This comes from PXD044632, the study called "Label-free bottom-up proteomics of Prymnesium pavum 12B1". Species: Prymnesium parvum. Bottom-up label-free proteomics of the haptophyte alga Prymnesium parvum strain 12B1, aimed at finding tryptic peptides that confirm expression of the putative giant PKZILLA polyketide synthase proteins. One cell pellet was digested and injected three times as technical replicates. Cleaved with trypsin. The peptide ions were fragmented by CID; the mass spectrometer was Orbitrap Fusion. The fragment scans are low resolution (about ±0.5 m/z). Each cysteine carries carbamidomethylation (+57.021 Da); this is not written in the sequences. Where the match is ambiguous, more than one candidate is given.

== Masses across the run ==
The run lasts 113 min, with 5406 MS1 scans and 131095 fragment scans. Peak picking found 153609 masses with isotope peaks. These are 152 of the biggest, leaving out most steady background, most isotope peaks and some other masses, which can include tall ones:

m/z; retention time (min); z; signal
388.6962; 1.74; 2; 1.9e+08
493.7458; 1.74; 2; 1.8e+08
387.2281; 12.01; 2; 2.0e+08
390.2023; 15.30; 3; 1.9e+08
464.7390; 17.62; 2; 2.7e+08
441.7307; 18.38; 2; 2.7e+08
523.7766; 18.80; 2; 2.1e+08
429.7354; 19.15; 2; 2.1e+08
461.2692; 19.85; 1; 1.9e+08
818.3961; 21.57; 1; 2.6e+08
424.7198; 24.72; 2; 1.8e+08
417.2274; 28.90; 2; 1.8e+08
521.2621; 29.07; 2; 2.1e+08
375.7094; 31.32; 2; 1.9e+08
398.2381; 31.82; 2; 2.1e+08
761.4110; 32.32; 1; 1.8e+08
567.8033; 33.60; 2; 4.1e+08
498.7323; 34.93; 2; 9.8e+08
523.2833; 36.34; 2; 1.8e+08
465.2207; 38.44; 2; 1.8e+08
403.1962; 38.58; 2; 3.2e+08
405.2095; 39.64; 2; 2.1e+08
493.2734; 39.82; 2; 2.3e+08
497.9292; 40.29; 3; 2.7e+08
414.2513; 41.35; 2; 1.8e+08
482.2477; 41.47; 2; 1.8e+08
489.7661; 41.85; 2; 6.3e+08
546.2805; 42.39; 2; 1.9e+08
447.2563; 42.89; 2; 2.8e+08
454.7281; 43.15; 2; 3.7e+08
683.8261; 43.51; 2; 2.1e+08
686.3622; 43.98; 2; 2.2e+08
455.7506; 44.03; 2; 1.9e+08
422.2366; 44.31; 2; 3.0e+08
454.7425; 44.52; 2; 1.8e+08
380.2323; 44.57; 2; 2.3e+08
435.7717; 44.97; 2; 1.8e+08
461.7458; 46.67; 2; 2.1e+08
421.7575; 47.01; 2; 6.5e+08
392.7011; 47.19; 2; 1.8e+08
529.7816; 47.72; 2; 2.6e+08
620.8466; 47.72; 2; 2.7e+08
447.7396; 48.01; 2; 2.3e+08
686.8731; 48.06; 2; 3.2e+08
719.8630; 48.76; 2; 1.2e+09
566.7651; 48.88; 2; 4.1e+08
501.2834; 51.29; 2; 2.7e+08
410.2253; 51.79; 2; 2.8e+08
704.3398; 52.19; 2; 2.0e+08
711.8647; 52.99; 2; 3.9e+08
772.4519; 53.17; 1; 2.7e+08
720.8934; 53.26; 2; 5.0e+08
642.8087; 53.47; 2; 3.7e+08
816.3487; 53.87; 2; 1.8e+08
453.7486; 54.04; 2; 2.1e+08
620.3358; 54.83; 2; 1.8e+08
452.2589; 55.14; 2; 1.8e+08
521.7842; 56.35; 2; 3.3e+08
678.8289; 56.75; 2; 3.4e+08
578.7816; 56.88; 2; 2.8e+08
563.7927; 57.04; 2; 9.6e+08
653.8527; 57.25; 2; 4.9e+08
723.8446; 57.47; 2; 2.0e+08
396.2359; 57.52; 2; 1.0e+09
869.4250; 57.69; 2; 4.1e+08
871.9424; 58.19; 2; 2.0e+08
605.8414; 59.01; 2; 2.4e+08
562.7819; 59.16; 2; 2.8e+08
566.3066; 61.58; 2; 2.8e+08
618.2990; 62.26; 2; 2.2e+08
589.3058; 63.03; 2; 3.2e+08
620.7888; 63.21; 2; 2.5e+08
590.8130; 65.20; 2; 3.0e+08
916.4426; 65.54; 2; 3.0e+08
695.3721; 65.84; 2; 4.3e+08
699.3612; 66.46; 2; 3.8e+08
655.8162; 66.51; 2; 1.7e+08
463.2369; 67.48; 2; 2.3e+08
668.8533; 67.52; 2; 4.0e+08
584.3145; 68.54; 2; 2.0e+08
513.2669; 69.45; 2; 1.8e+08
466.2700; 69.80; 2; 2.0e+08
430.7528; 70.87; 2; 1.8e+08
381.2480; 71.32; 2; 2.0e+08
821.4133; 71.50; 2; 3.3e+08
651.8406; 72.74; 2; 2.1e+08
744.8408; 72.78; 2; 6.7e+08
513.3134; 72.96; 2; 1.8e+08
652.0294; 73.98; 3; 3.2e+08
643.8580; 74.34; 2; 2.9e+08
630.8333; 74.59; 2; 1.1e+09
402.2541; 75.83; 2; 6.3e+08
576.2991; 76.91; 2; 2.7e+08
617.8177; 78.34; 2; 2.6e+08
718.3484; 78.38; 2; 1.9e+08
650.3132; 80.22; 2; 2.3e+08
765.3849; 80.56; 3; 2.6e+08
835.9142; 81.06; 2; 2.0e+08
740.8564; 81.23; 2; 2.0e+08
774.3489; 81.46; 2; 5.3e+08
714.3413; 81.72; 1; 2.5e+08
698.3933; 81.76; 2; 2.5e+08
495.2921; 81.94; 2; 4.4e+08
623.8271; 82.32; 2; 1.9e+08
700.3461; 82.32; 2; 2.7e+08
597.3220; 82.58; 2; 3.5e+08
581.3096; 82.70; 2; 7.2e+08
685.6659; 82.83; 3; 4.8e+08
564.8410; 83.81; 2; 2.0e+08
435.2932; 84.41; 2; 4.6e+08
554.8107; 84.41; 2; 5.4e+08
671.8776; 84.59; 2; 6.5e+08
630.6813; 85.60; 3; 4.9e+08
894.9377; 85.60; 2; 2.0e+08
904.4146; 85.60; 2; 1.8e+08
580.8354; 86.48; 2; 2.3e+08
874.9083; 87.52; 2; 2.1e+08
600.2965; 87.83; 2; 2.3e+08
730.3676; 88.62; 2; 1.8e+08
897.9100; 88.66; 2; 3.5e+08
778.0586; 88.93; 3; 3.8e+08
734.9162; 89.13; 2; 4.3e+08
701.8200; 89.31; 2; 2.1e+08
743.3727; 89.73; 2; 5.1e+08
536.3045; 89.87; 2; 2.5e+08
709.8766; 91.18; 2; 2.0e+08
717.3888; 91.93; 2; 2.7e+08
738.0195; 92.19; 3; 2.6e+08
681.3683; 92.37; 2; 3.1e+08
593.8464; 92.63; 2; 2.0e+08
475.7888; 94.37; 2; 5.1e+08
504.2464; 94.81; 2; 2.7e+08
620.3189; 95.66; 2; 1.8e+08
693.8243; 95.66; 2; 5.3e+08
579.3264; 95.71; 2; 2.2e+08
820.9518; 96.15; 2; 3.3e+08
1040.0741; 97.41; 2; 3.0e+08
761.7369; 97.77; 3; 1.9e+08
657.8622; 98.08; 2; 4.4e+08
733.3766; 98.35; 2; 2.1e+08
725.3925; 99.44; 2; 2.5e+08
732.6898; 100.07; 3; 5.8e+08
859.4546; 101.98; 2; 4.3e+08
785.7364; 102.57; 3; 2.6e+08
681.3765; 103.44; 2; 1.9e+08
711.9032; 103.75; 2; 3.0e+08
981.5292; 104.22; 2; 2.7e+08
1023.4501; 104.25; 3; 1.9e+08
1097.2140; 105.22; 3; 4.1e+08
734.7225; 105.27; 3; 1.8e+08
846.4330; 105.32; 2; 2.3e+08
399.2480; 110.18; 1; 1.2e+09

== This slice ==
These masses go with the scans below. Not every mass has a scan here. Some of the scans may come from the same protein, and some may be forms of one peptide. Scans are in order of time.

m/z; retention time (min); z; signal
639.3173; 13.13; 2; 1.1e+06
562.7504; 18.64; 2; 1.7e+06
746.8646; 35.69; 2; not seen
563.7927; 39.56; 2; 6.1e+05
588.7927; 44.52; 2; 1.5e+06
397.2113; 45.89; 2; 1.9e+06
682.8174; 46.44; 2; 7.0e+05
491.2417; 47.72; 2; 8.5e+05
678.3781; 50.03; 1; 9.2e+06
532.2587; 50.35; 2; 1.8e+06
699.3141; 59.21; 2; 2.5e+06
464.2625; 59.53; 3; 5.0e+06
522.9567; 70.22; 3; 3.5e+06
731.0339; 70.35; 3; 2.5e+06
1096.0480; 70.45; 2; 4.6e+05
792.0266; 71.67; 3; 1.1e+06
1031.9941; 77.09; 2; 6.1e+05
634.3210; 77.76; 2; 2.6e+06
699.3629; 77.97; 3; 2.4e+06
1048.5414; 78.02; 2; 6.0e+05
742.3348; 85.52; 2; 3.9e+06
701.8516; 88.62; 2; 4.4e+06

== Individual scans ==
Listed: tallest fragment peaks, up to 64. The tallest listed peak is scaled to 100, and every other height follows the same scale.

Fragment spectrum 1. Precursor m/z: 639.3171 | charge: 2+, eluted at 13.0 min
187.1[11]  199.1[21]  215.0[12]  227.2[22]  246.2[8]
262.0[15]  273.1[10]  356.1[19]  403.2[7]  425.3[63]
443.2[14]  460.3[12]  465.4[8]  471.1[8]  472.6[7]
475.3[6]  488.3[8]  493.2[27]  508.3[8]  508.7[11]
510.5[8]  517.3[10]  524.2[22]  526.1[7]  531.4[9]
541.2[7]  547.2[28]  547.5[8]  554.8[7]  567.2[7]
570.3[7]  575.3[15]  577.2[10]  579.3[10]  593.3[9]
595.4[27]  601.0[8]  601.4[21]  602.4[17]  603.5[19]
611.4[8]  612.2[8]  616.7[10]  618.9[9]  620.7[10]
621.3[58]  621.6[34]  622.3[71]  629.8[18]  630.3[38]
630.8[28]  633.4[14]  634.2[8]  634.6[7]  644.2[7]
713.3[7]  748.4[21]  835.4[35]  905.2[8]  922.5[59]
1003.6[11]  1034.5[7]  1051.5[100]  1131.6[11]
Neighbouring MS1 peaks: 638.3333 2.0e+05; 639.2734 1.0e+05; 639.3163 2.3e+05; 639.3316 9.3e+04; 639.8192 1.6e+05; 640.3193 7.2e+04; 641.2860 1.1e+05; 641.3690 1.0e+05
Explained peaks: 403.2 is y3 +QQK | 460.3 is y4 +G | 547.2 is y5 +S | 748.4 is y7 +NS | 835.4 is y8 +S | 922.5 is y9 +S | 1051.5 is y10 +E | 526.1 is y10++ | 227.2 is b2 +IL | 356.1 is b3 +E | 443.2 is b4 +S | 644.2 is b6 +SN | 1003.6 is b10 | 1131.6 is b11 +Q | 1034.5 is y10-NH3 | 425.3 is b4-H2O | 713.3 is b7-H2O | 199.1 is a2 | 630.3 is prec-H2O++
First choice: ILESSNSSGQQK
Confidence in the match: 0.99
Could also be: none found

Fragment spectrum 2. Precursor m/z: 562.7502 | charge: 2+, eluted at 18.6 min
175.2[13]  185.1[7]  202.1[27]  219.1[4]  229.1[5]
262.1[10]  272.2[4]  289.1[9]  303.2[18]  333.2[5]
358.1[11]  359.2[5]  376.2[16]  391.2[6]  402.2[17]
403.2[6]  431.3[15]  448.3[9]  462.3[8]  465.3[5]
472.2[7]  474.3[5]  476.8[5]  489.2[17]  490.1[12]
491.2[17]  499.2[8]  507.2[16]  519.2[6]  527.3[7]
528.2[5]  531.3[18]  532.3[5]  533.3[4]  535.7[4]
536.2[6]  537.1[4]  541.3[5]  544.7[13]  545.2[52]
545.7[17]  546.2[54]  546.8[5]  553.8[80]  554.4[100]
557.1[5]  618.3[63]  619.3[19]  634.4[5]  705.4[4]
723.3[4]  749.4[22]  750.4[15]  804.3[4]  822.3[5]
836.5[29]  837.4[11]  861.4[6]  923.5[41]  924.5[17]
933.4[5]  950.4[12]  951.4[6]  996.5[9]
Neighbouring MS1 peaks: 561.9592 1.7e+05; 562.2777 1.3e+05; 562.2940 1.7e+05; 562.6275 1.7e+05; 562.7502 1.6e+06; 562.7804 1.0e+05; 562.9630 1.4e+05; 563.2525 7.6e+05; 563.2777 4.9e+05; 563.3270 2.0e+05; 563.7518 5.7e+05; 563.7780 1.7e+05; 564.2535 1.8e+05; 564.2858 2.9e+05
Explained peaks: 175.2 is y1 +R | 303.2 is y2 +Q | 402.2 is y3 +V | 531.3 is y4 +E | 618.3 is y5 +S | 749.4 is y6 +M | 836.5 is y7 +S | 923.5 is y8 +S | 462.3 is y8++ | 202.1 is b2 +SN | 289.1 is b3 +S | 376.2 is b4 +S | 507.2 is b5 +M | 723.3 is b7 +SE | 822.3 is b8 +V | 950.4 is b9 +Q | 185.1 is b2-NH3 | 272.2 is b3-NH3 | 358.1 is b4-H2O | 489.2 is b5-H2O | 705.4 is b7-H2O | 804.3 is b8-H2O | 933.4 is b9-NH3 | 553.8 is prec-H2O++ | 532.3 is y4 M+1 | 619.3 is y5 M+1 | 837.4 is y7 M+1 | 924.5 is y8 M+1 | 951.4 is b9 M+1
First choice: SNSSMSEVQR
Confidence in the match: 0.99
Could also be: none found

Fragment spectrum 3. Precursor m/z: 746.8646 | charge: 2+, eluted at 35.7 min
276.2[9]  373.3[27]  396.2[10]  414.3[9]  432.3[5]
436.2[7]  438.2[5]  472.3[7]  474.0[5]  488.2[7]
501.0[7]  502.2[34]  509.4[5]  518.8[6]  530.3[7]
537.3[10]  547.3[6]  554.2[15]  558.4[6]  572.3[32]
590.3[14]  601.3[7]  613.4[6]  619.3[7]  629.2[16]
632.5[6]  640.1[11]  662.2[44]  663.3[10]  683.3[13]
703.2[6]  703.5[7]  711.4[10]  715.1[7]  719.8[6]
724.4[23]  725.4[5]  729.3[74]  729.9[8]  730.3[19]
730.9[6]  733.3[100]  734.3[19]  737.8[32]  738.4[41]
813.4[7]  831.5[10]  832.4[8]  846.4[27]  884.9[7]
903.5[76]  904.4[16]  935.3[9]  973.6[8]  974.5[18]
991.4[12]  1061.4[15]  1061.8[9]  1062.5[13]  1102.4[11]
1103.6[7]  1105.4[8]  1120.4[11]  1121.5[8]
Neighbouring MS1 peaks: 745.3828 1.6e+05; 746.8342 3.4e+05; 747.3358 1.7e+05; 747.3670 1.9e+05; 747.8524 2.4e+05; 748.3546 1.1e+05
Explained peaks: no ion series assigned
First choice: no reliable match

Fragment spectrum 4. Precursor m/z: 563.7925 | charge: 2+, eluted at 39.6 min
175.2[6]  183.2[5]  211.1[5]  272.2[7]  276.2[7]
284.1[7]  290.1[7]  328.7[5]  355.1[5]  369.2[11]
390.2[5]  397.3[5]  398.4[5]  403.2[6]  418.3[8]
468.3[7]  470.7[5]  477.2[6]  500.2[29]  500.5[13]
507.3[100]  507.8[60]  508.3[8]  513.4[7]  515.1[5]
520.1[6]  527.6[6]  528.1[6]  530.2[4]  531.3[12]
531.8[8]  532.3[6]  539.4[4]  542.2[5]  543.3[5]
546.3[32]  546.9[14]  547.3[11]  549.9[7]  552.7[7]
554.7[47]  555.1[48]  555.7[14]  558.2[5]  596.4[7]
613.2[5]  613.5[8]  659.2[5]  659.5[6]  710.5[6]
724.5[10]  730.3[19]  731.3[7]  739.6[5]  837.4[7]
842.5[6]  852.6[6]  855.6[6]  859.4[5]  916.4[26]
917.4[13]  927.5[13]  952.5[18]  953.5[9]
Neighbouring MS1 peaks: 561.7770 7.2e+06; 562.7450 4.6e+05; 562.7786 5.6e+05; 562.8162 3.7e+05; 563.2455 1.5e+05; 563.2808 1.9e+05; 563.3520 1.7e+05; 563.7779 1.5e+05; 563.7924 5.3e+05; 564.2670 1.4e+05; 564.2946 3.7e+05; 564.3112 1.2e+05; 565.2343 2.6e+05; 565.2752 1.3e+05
Explained peaks: 175.2 is y1 +R | 290.1 is y2 +D | 403.2 is y3 +I | 531.3 is y4 +Q | 730.3 is y6 +AQ | 859.4 is y7 +E | 916.4 is y8 +G | 507.3 is y9++ +P | 211.1 is b2 +LP | 397.3 is b4 +GE | 468.3 is b5 +A | 596.4 is b6 +Q | 724.5 is b7 +Q | 837.4 is b8 +I | 952.5 is b9 +D | 272.2 is y2-H2O | 513.4 is y4-H2O | 842.5 is y7-NH3 | 183.2 is a2 | 369.2 is a4 | 555.1 is prec-H2O++ | 731.3 is y6 M+1 | 917.4 is y8 M+1 | 953.5 is b9 M+1
First choice: LPGEAQQIDR
Confidence in the match: 0.99
Could also be: none found

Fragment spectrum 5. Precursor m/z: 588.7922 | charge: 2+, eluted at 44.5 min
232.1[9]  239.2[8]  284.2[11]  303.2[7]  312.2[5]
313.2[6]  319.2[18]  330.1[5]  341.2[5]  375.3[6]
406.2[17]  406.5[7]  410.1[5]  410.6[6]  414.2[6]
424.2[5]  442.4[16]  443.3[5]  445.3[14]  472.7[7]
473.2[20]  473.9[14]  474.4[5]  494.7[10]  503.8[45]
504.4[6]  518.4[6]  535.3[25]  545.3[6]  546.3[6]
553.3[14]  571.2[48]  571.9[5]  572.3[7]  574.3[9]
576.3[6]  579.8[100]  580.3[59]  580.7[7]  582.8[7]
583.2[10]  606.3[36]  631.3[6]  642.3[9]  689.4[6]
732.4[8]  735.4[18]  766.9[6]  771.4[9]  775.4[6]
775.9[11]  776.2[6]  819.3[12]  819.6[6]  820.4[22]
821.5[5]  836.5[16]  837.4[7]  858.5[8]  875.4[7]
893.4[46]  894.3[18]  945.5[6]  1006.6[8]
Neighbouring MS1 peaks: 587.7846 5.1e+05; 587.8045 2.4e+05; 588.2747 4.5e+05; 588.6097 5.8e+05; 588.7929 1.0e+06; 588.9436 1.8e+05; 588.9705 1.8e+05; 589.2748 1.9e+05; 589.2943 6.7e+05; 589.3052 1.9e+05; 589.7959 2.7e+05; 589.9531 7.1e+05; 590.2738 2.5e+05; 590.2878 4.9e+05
Explained peaks: 232.1 is y2 +GR | 319.2 is y3 +S | 406.2 is y4 +S | 535.3 is y5 +E | 606.3 is y6 +A | 735.4 is y7 +E | 836.5 is y8 +T | 893.4 is y9 +G | 1006.6 is y10 +L | 503.8 is y10++ | 284.2 is b3 +GLL | 341.2 is b4 +G | 442.4 is b5 +T | 571.2 is b6 +E | 642.3 is b7 +A | 771.4 is b8 +E | 858.5 is b9 +S | 945.5 is b10 +S | 819.3 is y8-NH3 | 875.4 is y9-H2O | 424.2 is b5-H2O | 553.3 is b6-H2O | 313.2 is a4 | 414.2 is a5 | 579.8 is prec-H2O++ | 443.3 is b5 M+1 | 837.4 is y8 M+1 | 894.3 is y9 M+1
First choice: GLLGTEAESSGR
Confidence in the match: 0.99
Could also be: none found

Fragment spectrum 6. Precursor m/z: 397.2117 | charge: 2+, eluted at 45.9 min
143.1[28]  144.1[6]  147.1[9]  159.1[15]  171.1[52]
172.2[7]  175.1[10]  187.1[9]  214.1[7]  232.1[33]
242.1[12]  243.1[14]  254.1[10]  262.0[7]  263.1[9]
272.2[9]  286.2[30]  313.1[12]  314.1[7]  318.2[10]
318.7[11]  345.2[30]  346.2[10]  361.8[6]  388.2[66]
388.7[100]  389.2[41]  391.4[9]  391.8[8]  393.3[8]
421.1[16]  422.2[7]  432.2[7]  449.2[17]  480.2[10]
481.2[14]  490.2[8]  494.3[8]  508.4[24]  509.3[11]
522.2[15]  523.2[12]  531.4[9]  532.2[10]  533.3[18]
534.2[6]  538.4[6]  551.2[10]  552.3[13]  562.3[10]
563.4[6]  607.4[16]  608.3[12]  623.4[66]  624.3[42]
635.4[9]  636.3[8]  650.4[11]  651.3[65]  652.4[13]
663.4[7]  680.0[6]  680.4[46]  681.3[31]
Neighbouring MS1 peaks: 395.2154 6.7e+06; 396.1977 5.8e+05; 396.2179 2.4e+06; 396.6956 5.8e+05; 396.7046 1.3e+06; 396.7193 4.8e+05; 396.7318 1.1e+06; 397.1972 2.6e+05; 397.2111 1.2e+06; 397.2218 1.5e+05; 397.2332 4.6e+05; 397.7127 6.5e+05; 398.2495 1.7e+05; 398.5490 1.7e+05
Explained peaks: 175.1 is y1 +R | 232.1 is y2 +G | 345.2 is y3 +L | 508.4 is y4 +Y | 623.4 is y5 +D | 680.4 is y6 +G | 171.1 is b2 +LG | 286.2 is b3 +D | 449.2 is b4 +Y | 562.3 is b5 +L | 214.1 is y2-H2O | 663.4 is y6-NH3 | 432.2 is b4-NH3 | 143.1 is a2 | 388.2 is prec-H2O++
First choice: LGDYLGR
Confidence in the match: 0.99
Could also be: none found

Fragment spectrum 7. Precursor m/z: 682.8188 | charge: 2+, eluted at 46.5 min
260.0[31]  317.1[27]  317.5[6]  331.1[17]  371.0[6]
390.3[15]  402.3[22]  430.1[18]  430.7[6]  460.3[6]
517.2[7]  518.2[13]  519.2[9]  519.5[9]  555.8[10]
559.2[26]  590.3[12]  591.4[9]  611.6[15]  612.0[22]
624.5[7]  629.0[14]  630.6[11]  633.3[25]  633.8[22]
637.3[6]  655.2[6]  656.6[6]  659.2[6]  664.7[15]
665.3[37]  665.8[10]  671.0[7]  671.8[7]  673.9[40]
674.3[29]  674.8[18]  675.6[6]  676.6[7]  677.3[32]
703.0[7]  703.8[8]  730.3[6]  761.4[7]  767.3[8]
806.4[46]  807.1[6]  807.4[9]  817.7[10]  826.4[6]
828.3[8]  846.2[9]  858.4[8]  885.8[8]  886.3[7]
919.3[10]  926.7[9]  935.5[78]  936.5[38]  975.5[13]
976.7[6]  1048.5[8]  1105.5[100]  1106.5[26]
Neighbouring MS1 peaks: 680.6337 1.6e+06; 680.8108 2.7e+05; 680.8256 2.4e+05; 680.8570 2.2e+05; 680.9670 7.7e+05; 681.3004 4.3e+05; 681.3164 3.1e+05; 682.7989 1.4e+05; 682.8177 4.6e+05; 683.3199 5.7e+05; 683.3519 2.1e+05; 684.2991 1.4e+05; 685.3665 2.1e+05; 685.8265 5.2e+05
Explained peaks: 390.3 is y4 | 590.3 is y6 +AE | 677.3 is y7 +S | 806.4 is y8 +E | 935.5 is y9 +E | 1048.5 is y10 +L | 1105.5 is y11 +G | 633.3 is y12++ +C | 260.0 is b2 +VC | 317.1 is b3 +G | 430.1 is b4 +L | 559.2 is b5 +E | 975.5 is b9 | 828.3 is b8-H2O | 402.3 is a4 | 673.9 is prec-H2O++ | 936.5 is y9 M+1 | 976.7 is b9 M+1 | 1106.5 is y11 M+1
First choice: VCGLEESAEATAK
Confidence in the match: 0.99
Could also be: none found

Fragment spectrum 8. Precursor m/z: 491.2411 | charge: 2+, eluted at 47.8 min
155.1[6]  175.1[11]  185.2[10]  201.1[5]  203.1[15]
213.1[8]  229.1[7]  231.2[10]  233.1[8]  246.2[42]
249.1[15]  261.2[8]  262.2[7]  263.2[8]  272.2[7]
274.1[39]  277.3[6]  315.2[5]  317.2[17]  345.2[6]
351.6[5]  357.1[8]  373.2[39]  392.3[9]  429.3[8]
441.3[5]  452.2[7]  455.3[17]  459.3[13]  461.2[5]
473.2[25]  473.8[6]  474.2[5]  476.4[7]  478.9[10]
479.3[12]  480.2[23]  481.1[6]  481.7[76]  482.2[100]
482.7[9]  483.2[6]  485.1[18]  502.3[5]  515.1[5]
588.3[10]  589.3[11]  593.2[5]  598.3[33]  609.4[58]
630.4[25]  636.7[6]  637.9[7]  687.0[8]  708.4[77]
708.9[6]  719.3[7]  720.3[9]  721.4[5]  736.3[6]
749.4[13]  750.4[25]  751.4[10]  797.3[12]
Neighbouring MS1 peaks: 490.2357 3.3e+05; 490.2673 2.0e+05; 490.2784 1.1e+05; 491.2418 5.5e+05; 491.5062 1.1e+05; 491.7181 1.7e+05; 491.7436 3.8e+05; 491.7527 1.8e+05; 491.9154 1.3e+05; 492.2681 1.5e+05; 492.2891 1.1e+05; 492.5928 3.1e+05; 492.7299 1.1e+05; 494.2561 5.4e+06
Explained peaks: 175.1 is y1 +R | 317.2 is y3 +AA | 480.2 is y4 +Y | 609.4 is y5 +E | 708.4 is y6 +V | 274.1 is b2 +CL | 373.2 is b3 +V | 502.3 is b4 +E | 736.3 is b6 +YA | 229.1 is y2-NH3 | 345.2 is a3 | 246.2 is y2 or a2 | 482.2 is prec-H2O++ | 481.1 is y4 M+1
First choice: CLVEYAAR
Confidence in the match: 0.99
Could also be: none found

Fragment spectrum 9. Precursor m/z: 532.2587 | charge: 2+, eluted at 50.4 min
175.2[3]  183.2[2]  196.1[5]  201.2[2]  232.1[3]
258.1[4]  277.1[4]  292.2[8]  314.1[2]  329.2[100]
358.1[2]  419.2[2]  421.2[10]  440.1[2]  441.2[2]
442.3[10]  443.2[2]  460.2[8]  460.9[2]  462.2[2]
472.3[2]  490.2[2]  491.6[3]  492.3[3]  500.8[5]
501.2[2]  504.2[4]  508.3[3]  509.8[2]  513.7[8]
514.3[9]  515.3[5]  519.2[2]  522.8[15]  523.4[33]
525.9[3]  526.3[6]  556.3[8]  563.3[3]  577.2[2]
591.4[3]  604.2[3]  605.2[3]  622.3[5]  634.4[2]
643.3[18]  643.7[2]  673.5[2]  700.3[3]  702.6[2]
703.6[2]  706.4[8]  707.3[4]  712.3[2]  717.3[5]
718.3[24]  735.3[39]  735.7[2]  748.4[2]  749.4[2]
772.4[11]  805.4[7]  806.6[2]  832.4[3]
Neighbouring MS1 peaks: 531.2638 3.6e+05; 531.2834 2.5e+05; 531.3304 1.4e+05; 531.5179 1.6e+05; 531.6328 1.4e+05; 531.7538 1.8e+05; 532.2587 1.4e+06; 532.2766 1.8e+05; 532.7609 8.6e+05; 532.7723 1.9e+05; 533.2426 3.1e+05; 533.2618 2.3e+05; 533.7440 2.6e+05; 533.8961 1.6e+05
Explained peaks: 175.2 is y1 +R | 232.1 is y2 +G | 329.2 is y3 +P | 442.3 is y4 +I | 556.3 is y5 +N | 643.3 is y6 +S | 772.4 is y7 +E | 460.2 is y8++ +F | 292.2 is b3 +SGF | 421.2 is b4 +E | 508.3 is b5 +S | 622.3 is b6 +N | 735.3 is b7 +I | 832.4 is b8 +P | 490.2 is b5-H2O | 604.2 is b6-H2O | 605.2 is b6-NH3 | 717.3 is b7-H2O | 718.3 is b7-NH3 | 523.4 is prec-H2O++ | 443.2 is y4 M+1
First choice: SGFESNIPGR
Confidence in the match: 0.99
Could also be: none found

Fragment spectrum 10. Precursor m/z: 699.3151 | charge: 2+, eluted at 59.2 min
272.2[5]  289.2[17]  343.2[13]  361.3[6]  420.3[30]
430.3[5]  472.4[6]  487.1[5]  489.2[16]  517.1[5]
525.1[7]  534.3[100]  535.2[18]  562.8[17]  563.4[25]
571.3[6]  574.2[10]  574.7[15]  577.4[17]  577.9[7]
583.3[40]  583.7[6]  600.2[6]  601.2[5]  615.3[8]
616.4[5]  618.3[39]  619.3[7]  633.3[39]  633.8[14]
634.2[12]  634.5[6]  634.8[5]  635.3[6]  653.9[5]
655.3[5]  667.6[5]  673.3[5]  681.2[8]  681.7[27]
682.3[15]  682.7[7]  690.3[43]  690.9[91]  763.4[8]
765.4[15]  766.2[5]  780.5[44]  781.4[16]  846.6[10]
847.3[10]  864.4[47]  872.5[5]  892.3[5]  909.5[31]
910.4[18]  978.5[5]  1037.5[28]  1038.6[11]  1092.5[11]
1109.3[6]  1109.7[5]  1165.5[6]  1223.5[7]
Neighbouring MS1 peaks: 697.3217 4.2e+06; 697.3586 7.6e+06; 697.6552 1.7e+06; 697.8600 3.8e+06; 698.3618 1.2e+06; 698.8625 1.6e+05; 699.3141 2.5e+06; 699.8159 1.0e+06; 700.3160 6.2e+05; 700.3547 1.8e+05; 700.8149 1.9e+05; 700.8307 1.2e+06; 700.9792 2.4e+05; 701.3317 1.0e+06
Explained peaks: 289.2 is y2 +NR | 420.3 is y3 +M | 534.3 is y4 +N | 633.3 is y5 +V | 780.5 is y6 +F | 909.5 is y7 +E | 1037.5 is y8 +Q | 1165.5 is y9 +Q | 583.3 is y9++ | 633.8 is y10++ +T | 361.3 is b3 +MTQ | 489.2 is b4 +Q | 618.3 is b5 +E | 765.4 is b6 +F | 864.4 is b7 +V | 978.5 is b8 +N | 1223.5 is b10 +MN | 272.2 is y2-NH3 | 517.1 is y4-NH3 | 615.3 is y5-H2O | 763.4 is y6-NH3 | 343.2 is b3-H2O | 472.4 is b4-NH3 | 847.3 is b7-NH3 | 1092.5 is b9-NH3 | 690.3 is prec-H2O++ | 535.2 is y4 M+1 | 619.3 is b5 M+1 | 781.4 is y6 M+1 | 910.4 is y7 M+1 | 1038.6 is y8 M+1
First choice: MTQQEFVNMNR
Confidence in the match: 0.99
Could also be: none found

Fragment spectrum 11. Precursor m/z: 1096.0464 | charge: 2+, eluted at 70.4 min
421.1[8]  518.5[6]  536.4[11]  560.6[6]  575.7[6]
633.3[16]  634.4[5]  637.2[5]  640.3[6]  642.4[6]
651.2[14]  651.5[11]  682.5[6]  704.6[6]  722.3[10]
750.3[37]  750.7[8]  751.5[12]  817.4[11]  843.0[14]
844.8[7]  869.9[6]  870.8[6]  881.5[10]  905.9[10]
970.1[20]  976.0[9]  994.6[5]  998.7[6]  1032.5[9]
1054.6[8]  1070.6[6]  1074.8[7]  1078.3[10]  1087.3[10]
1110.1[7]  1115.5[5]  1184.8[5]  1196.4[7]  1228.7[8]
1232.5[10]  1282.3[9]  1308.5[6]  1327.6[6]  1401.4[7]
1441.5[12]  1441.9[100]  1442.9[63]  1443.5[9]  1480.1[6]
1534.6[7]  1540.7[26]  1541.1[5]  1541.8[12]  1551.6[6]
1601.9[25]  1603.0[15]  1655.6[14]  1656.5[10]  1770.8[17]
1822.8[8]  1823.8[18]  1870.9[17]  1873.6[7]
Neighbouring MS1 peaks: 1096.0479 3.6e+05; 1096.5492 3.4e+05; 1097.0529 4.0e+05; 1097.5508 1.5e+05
Explained peaks: 640.3 is y6 | 1441.9 is y14 | 1540.7 is y15 +V | 1655.6 is y16 +D | 1770.8 is y17 +D | 421.1 is b4 | 536.4 is b5 +D | 651.2 is b6 +D | 750.3 is b7 +V | 1551.6 is b15 | 1822.8 is b18 +LSA | 1327.6 is y13-NH3 | 633.3 is b6-H2O | 1232.5 is b12-H2O | 1534.6 is b15-NH3 | 722.3 is a7 | 634.4 is b6-H2O M+1 | 1442.9 is y14 M+1 | 1656.5 is y16 M+1
First choice: HALVDDVPSSTQATELSAPPR
Confidence in the match: 0.90
Could also be: none found

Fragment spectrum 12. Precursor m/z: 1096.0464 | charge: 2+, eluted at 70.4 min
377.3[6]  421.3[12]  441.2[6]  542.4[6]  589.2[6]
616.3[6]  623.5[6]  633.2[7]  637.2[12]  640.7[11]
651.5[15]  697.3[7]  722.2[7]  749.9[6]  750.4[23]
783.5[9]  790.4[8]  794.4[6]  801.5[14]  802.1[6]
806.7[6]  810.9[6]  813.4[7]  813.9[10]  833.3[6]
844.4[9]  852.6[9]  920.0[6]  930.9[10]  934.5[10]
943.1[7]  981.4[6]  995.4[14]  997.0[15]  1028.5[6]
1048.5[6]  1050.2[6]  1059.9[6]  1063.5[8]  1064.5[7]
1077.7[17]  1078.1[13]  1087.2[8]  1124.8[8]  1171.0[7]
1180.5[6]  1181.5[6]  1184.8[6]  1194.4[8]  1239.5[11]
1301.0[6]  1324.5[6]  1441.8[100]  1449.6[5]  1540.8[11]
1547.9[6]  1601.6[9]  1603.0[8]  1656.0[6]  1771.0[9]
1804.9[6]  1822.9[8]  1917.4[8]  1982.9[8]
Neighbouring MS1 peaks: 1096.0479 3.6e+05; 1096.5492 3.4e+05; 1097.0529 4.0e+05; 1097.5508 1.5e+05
Same precursor as scan 11 and at about the same time. Recurring here: scan 11's b4, b6, b7, b18, y14, y15, y16 and y17.
Explained peaks: 1441.8 is y14 | 1540.8 is y15 +V | 1656.0 is y16 +D | 1771.0 is y17 +D | 1982.9 is y19 +LV | 421.3 is b4 | 651.5 is b6 +DD | 750.4 is b7 +V | 934.5 is b9 +PS | 1822.9 is b18 | 633.2 is b6-H2O | 1804.9 is b18-H2O | 722.2 is a7 | 1087.2 is prec-H2O++
First choice: HALVDDVPSSTQATELSAPPR
Confidence in the match: 0.99
Could also be: none found

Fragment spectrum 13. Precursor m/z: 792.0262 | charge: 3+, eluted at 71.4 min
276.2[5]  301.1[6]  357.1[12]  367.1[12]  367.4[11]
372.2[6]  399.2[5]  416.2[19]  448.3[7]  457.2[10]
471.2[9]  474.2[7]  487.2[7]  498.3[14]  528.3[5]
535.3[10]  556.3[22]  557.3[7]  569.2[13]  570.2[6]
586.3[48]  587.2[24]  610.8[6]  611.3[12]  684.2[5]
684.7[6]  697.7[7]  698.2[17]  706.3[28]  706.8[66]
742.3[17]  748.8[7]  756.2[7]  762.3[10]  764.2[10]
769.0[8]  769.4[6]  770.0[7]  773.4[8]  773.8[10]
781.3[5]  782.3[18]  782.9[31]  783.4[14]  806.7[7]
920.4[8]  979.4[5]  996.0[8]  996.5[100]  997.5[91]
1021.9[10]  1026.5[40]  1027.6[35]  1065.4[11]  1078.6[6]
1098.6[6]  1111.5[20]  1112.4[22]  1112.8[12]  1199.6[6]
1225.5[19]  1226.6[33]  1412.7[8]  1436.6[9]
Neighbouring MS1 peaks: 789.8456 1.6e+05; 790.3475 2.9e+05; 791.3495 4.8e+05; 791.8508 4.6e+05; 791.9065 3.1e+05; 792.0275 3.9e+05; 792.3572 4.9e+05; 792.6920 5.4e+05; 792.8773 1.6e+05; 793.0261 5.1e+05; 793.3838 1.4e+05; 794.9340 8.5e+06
Explained peaks: 448.3 is y4 | 535.3 is y5 +S | 762.3 is y7 +QV | 611.3 is y18+++ | 1021.9 is y20++ +PD | 1065.4 is y21++ +S | 920.4 is b18++ | 996.5 is b9-NH3
First choice: MLSPDNMSHGATGEALQVSGTDR
Confidence in the match: 0.90
Could also be: none found

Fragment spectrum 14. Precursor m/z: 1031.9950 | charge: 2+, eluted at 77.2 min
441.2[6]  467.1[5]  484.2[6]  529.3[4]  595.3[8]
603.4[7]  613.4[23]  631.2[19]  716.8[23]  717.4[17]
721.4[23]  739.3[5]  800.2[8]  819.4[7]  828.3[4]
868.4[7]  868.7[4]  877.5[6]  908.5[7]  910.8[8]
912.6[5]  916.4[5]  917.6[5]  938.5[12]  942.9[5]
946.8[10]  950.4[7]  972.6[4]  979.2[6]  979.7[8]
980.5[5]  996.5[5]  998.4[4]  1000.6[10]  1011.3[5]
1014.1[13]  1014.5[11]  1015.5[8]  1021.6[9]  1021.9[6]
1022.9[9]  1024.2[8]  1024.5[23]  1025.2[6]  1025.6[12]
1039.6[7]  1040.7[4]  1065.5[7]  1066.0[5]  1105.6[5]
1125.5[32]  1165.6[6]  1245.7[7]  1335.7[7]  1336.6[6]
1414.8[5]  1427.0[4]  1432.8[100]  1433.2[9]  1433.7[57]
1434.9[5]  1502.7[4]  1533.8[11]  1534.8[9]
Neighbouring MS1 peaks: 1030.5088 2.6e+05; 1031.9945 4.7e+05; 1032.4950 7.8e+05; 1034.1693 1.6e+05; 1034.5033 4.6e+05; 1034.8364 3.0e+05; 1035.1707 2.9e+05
Explained peaks: 1024.5 is y9 | 1125.5 is y10 +T | 1335.7 is y12 +PL | 1432.8 is y13 +P | 716.8 is y13++ | 1533.8 is y14 +T | 631.2 is b6 | 938.5 is b9 +PPL | 1039.6 is b10 +T | 1414.8 is y13-H2O | 441.2 is b4-H2O | 613.4 is b6-H2O | 1021.6 is b10-H2O | 603.4 is a6 | 1022.9 is prec-H2O++ | 1040.7 is b10 M+1 | 1336.6 is y12 M+1 | 1534.8 is y14 M+1
First choice: ELESATPPLTPSQSEFSSR
Confidence in the match: 0.90
Could also be: none found

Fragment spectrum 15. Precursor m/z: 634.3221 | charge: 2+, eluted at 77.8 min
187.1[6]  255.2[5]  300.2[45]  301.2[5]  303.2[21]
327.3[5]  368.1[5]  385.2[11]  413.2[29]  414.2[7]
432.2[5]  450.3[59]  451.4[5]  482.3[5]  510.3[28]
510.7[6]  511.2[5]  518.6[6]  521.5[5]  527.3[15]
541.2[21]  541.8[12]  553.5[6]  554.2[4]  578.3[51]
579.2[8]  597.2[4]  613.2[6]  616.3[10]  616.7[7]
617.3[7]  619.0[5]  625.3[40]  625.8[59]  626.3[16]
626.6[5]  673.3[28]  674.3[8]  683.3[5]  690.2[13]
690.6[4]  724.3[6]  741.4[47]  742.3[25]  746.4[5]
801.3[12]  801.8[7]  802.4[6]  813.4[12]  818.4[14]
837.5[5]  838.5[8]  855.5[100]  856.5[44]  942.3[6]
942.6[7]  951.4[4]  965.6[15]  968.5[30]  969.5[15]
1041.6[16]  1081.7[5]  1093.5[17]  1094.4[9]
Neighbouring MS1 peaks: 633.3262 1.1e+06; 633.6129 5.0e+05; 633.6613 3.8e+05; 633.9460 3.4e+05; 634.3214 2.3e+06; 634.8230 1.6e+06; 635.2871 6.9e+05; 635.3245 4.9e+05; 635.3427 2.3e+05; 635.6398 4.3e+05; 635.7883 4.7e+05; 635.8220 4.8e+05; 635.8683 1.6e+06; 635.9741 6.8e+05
Explained peaks: 303.2 is y2 +QR | 450.3 is y3 +F | 578.3 is y4 +Q | 741.4 is y5 +Y | 855.5 is y6 +N | 968.5 is y7 +L | 1081.7 is y8 +L | 541.2 is y8++ | 187.1 is b2 +GE | 300.2 is b3 +L | 413.2 is b4 +L | 527.3 is b5 +N | 690.2 is b6 +Y | 818.4 is b7 +Q | 965.6 is b8 +F | 1093.5 is b9 +Q | 432.2 is y3-H2O | 724.3 is y5-NH3 | 838.5 is y6-NH3 | 951.4 is y7-NH3 | 510.3 is b5-NH3 | 673.3 is b6-NH3 | 801.3 is b7-NH3 | 385.2 is a4 | 625.8 is prec-H2O++ | 414.2 is b4 M+1 | 451.4 is y3 M+1 | 579.2 is y4 M+1 | 674.3 is b6-NH3 M+1 | 742.3 is y5 M+1 | 856.5 is y6 M+1 | 969.5 is y7 M+1 | 1094.4 is b9 M+1
First choice: GELLNYQFQR
Confidence in the match: 0.99
Could also be: none found

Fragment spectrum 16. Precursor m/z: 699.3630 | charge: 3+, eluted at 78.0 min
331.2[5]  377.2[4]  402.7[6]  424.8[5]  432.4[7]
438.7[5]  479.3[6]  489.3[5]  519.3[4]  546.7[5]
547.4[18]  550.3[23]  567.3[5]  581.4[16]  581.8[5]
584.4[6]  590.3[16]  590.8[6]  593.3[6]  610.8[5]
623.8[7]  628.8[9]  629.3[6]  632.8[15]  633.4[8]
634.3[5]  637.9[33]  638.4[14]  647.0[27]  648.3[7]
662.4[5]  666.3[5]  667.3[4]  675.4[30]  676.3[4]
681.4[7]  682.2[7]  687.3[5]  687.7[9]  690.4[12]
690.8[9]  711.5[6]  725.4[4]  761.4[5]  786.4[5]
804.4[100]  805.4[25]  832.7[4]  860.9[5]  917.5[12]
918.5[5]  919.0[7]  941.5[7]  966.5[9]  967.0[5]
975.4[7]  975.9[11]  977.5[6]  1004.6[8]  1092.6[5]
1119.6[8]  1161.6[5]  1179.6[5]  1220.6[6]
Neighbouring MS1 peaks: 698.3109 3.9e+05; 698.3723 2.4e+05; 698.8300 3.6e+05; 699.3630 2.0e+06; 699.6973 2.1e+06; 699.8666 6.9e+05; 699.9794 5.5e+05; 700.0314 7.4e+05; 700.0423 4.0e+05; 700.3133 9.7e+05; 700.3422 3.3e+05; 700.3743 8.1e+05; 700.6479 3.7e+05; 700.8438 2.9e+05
Explained peaks: 331.2 is y3 +ALK | 432.4 is y4 +T | 547.4 is y5 +D | 675.4 is y6 +Q | 804.4 is y7 +E | 402.7 is y7++ | 917.5 is y8 +I | 1004.6 is y9 +S | 1119.6 is y10 +D | 1220.6 is y11 +T | 610.8 is y11++ | 941.5 is y17++ | 666.3 is b6 | 438.7 is b8++ +PL | 977.5 is b9 +T | 489.3 is b9++ | 1092.6 is b10 +D | 1179.6 is b11 +S | 590.3 is b11++ | 647.0 is b12++ +I | 711.5 is b13++ +E | 919.0 is b17++ | 975.9 is b18++ +L | 786.4 is y7-H2O | 648.3 is b6-H2O | 1161.6 is b11-H2O | 581.4 is b11-H2O++ | 637.9 is b12-H2O++ | 966.5 is b18-H2O++ | 676.3 is y6 M+1 | 805.4 is y7 M+1 | 918.5 is y8 M+1
First choice: LTVSHQPLTDSIEQDTALK
Confidence in the match: 0.99
Could also be: none found

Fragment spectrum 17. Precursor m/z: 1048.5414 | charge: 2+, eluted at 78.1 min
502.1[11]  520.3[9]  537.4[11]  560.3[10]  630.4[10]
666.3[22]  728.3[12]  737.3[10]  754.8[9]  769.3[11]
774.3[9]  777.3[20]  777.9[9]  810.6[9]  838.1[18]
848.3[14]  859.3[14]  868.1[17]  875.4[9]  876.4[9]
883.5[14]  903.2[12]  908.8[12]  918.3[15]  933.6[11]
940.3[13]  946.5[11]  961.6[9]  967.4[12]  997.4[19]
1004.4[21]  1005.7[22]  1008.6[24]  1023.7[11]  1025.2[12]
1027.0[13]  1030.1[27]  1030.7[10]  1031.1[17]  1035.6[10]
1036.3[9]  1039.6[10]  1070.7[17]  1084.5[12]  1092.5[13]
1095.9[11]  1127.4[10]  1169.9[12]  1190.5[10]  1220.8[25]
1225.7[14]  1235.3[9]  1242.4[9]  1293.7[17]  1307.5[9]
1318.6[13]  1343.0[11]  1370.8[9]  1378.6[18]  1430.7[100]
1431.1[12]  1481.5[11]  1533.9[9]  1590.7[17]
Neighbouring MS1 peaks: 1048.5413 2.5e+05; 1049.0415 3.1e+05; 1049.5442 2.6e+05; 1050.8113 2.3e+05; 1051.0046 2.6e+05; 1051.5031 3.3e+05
The same neutral mass as scan 16, in a different charge state and at about the same time. Shared peaks include scan 16's b6, b10 and y9.
Explained peaks: 1004.4 is y9 | 560.3 is y10++ +D | 1430.7 is y13 +PLT | 666.3 is b6 | 876.4 is b8 +PL | 1092.5 is b10 +TD | 520.3 is b5-H2O | 1039.6 is prec-H2O++
First choice: LTVSHQPLTDSIEQDTALK
Confidence in the match: 0.90
Could also be: none found

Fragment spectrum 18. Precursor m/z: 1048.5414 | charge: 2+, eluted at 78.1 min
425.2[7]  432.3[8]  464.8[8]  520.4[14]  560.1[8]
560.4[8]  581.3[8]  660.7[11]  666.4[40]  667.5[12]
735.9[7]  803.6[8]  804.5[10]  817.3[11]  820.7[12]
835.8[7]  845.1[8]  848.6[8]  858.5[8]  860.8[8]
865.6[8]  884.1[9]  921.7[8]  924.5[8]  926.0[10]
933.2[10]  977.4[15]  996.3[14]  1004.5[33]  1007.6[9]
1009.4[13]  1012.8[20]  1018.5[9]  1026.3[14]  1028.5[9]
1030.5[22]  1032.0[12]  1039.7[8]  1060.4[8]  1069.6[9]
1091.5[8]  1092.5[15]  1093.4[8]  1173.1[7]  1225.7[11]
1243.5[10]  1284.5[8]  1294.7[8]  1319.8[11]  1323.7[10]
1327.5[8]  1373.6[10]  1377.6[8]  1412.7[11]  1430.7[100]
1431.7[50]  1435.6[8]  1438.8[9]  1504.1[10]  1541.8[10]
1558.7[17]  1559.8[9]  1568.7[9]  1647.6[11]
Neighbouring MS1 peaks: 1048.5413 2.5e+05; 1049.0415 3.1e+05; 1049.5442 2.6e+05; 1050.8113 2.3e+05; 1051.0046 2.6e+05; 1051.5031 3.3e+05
The same precursor as scan 17 and at about the same time. Recurring here: scan 17's b6, b10, y9, y10++ and y13.
Explained peaks: 432.3 is y4 | 804.5 is y7 +EQD | 1004.5 is y9 +SI | 560.4 is y10++ +D | 1430.7 is y13 +PLT | 1558.7 is y14 +Q | 666.4 is b6 | 977.4 is b9 +PLT | 1092.5 is b10 +D | 1412.7 is y13-H2O | 1541.8 is y14-NH3 | 520.4 is b5-H2O | 858.5 is b8-H2O | 581.3 is b11-H2O++ | 1039.7 is prec-H2O++ | 667.5 is b6 M+1 | 1093.4 is b10 M+1 | 1431.7 is y13 M+1 | 1559.8 is y14 M+1
First choice: LTVSHQPLTDSIEQDTALK
Confidence in the match: 0.90
Could also be: none found

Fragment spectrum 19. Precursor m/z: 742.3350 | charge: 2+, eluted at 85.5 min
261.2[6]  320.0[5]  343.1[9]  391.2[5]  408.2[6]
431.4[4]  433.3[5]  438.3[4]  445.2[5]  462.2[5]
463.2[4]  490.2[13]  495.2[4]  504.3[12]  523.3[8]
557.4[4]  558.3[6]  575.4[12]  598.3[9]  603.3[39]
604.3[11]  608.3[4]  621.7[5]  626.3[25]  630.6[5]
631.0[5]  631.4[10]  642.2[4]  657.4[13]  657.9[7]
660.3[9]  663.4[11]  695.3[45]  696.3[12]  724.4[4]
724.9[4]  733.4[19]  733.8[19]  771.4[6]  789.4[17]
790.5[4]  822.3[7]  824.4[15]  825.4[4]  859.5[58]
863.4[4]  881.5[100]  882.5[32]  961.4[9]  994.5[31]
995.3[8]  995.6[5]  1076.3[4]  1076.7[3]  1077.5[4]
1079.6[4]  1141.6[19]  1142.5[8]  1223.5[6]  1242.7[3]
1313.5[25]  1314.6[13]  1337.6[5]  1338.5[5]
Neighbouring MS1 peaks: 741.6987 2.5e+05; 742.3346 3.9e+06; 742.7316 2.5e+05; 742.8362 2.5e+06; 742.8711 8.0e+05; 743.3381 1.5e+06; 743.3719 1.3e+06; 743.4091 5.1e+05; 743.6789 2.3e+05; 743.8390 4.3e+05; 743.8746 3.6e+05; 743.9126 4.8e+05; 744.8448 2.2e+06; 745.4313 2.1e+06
Explained peaks: 261.2 is y2 +NK | 408.2 is y3 +F | 523.3 is y4 +D | 695.3 is y6 +GD | 824.4 is y7 +E | 881.5 is y8 +G | 994.5 is y9 +L | 1141.6 is y10 +F | 1313.5 is y12 +GD | 657.4 is y12++ | 343.1 is b4 | 490.2 is b5 +F | 603.3 is b6 +L | 660.3 is b7 +G | 789.4 is b8 +E | 961.4 is b10 +GD | 1076.3 is b11 +D | 1223.5 is b12 +F | 1337.6 is b13 +N | 391.2 is y3-NH3 | 863.4 is y8-H2O | 642.2 is b7-H2O | 771.4 is b8-H2O | 462.2 is a5 | 575.4 is a6 | 733.4 is prec-H2O++ | 604.3 is b6 M+1 | 696.3 is y6 M+1 | 790.5 is b8 M+1 | 825.4 is y7 M+1 | 882.5 is y8 M+1 | 1142.5 is y10 M+1 | 1314.6 is y12 M+1 | 1338.5 is b13 M+1
First choice: AVGDFLGEGDDFNK
Confidence in the match: 0.99
Could also be: none found

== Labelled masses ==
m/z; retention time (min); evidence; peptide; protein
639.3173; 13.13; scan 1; ILESSNSSGQQK; SEC7 domain-containing protein (A0AB34JSI1)
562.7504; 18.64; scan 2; SNSSMSEVQR; SEC7 domain-containing protein (A0AB34JSI1)
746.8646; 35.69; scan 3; unknown; -
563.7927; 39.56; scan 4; LPGEAQQIDR; SEC7 domain-containing protein (A0AB34IPL1)
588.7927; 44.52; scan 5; GLLGTEAESSGR; SART-1 family protein (A0AB34JEE4)
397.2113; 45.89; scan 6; LGDYLGR; SEC7 domain-containing protein (A0AB34IPL1)
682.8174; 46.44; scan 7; VCGLEESAEATAK; SEC7 domain-containing protein (A0AB34JSI1)
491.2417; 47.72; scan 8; CLVEYAAR; SEC7 domain-containing protein (A0AB34JSI1)
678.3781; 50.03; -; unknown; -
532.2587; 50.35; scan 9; SGFESNIPGR; SART-1 family protein (A0AB34JEE4)
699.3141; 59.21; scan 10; MTQQEFVNMNR; SEC7 domain-containing protein (A0AB34JSI1)
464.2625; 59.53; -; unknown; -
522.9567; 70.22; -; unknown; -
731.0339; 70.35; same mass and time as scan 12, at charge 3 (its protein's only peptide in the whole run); HALVDDVPSSTQATELSAPPR; Aquaporin (A0AB34IG33) (rests on one peptide)
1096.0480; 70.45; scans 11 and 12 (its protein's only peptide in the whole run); HALVDDVPSSTQATELSAPPR; Aquaporin (A0AB34IG33) (rests on one peptide)
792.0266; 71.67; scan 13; MLSPDNMSHGATGEALQVSGTDR; SEC7 domain-containing protein (A0AB34JSI1)
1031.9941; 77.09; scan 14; ELESATPPLTPSQSEFSSR; SEC7 domain-containing protein (A0AB34JSI1)
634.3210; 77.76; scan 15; GELLNYQFQR; SEC7 domain-containing protein (A0AB34JSI1)
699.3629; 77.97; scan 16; LTVSHQPLTDSIEQDTALK; SEC7 domain-containing protein (A0AB34JSI1)
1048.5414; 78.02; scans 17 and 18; LTVSHQPLTDSIEQDTALK; SEC7 domain-containing protein (A0AB34JSI1)
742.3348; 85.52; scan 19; AVGDFLGEGDDFNK; SEC7 domain-containing protein (A0AB34JSI1)
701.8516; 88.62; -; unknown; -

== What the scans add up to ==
- Scans 1, 2, 7, 8, 10, 13, 14, 15, 16, 17, 18 and 19: 10 peptides of SEC7 domain-containing protein (AB1Y20_019404, A0AB34JSI1). These scans cover residues 57-75, 99-121, 255-264, 377-388, 432-450, 554-566, 578-591, 676-686, 1073-1082 and 1190-1197 of its 1654 residues.
- Scans 4 and 6: 2 peptides of SEC7 domain-containing protein (AB1Y20_011962, A0AB34IPL1). These scans cover residues 246-252 and 288-297 of its 565 residues.
- Scans 5 and 9: 2 peptides of SART-1 family protein (AB1Y20_023684, A0AB34JEE4). These scans cover residues 541-552 and 692-701 of its 717 residues.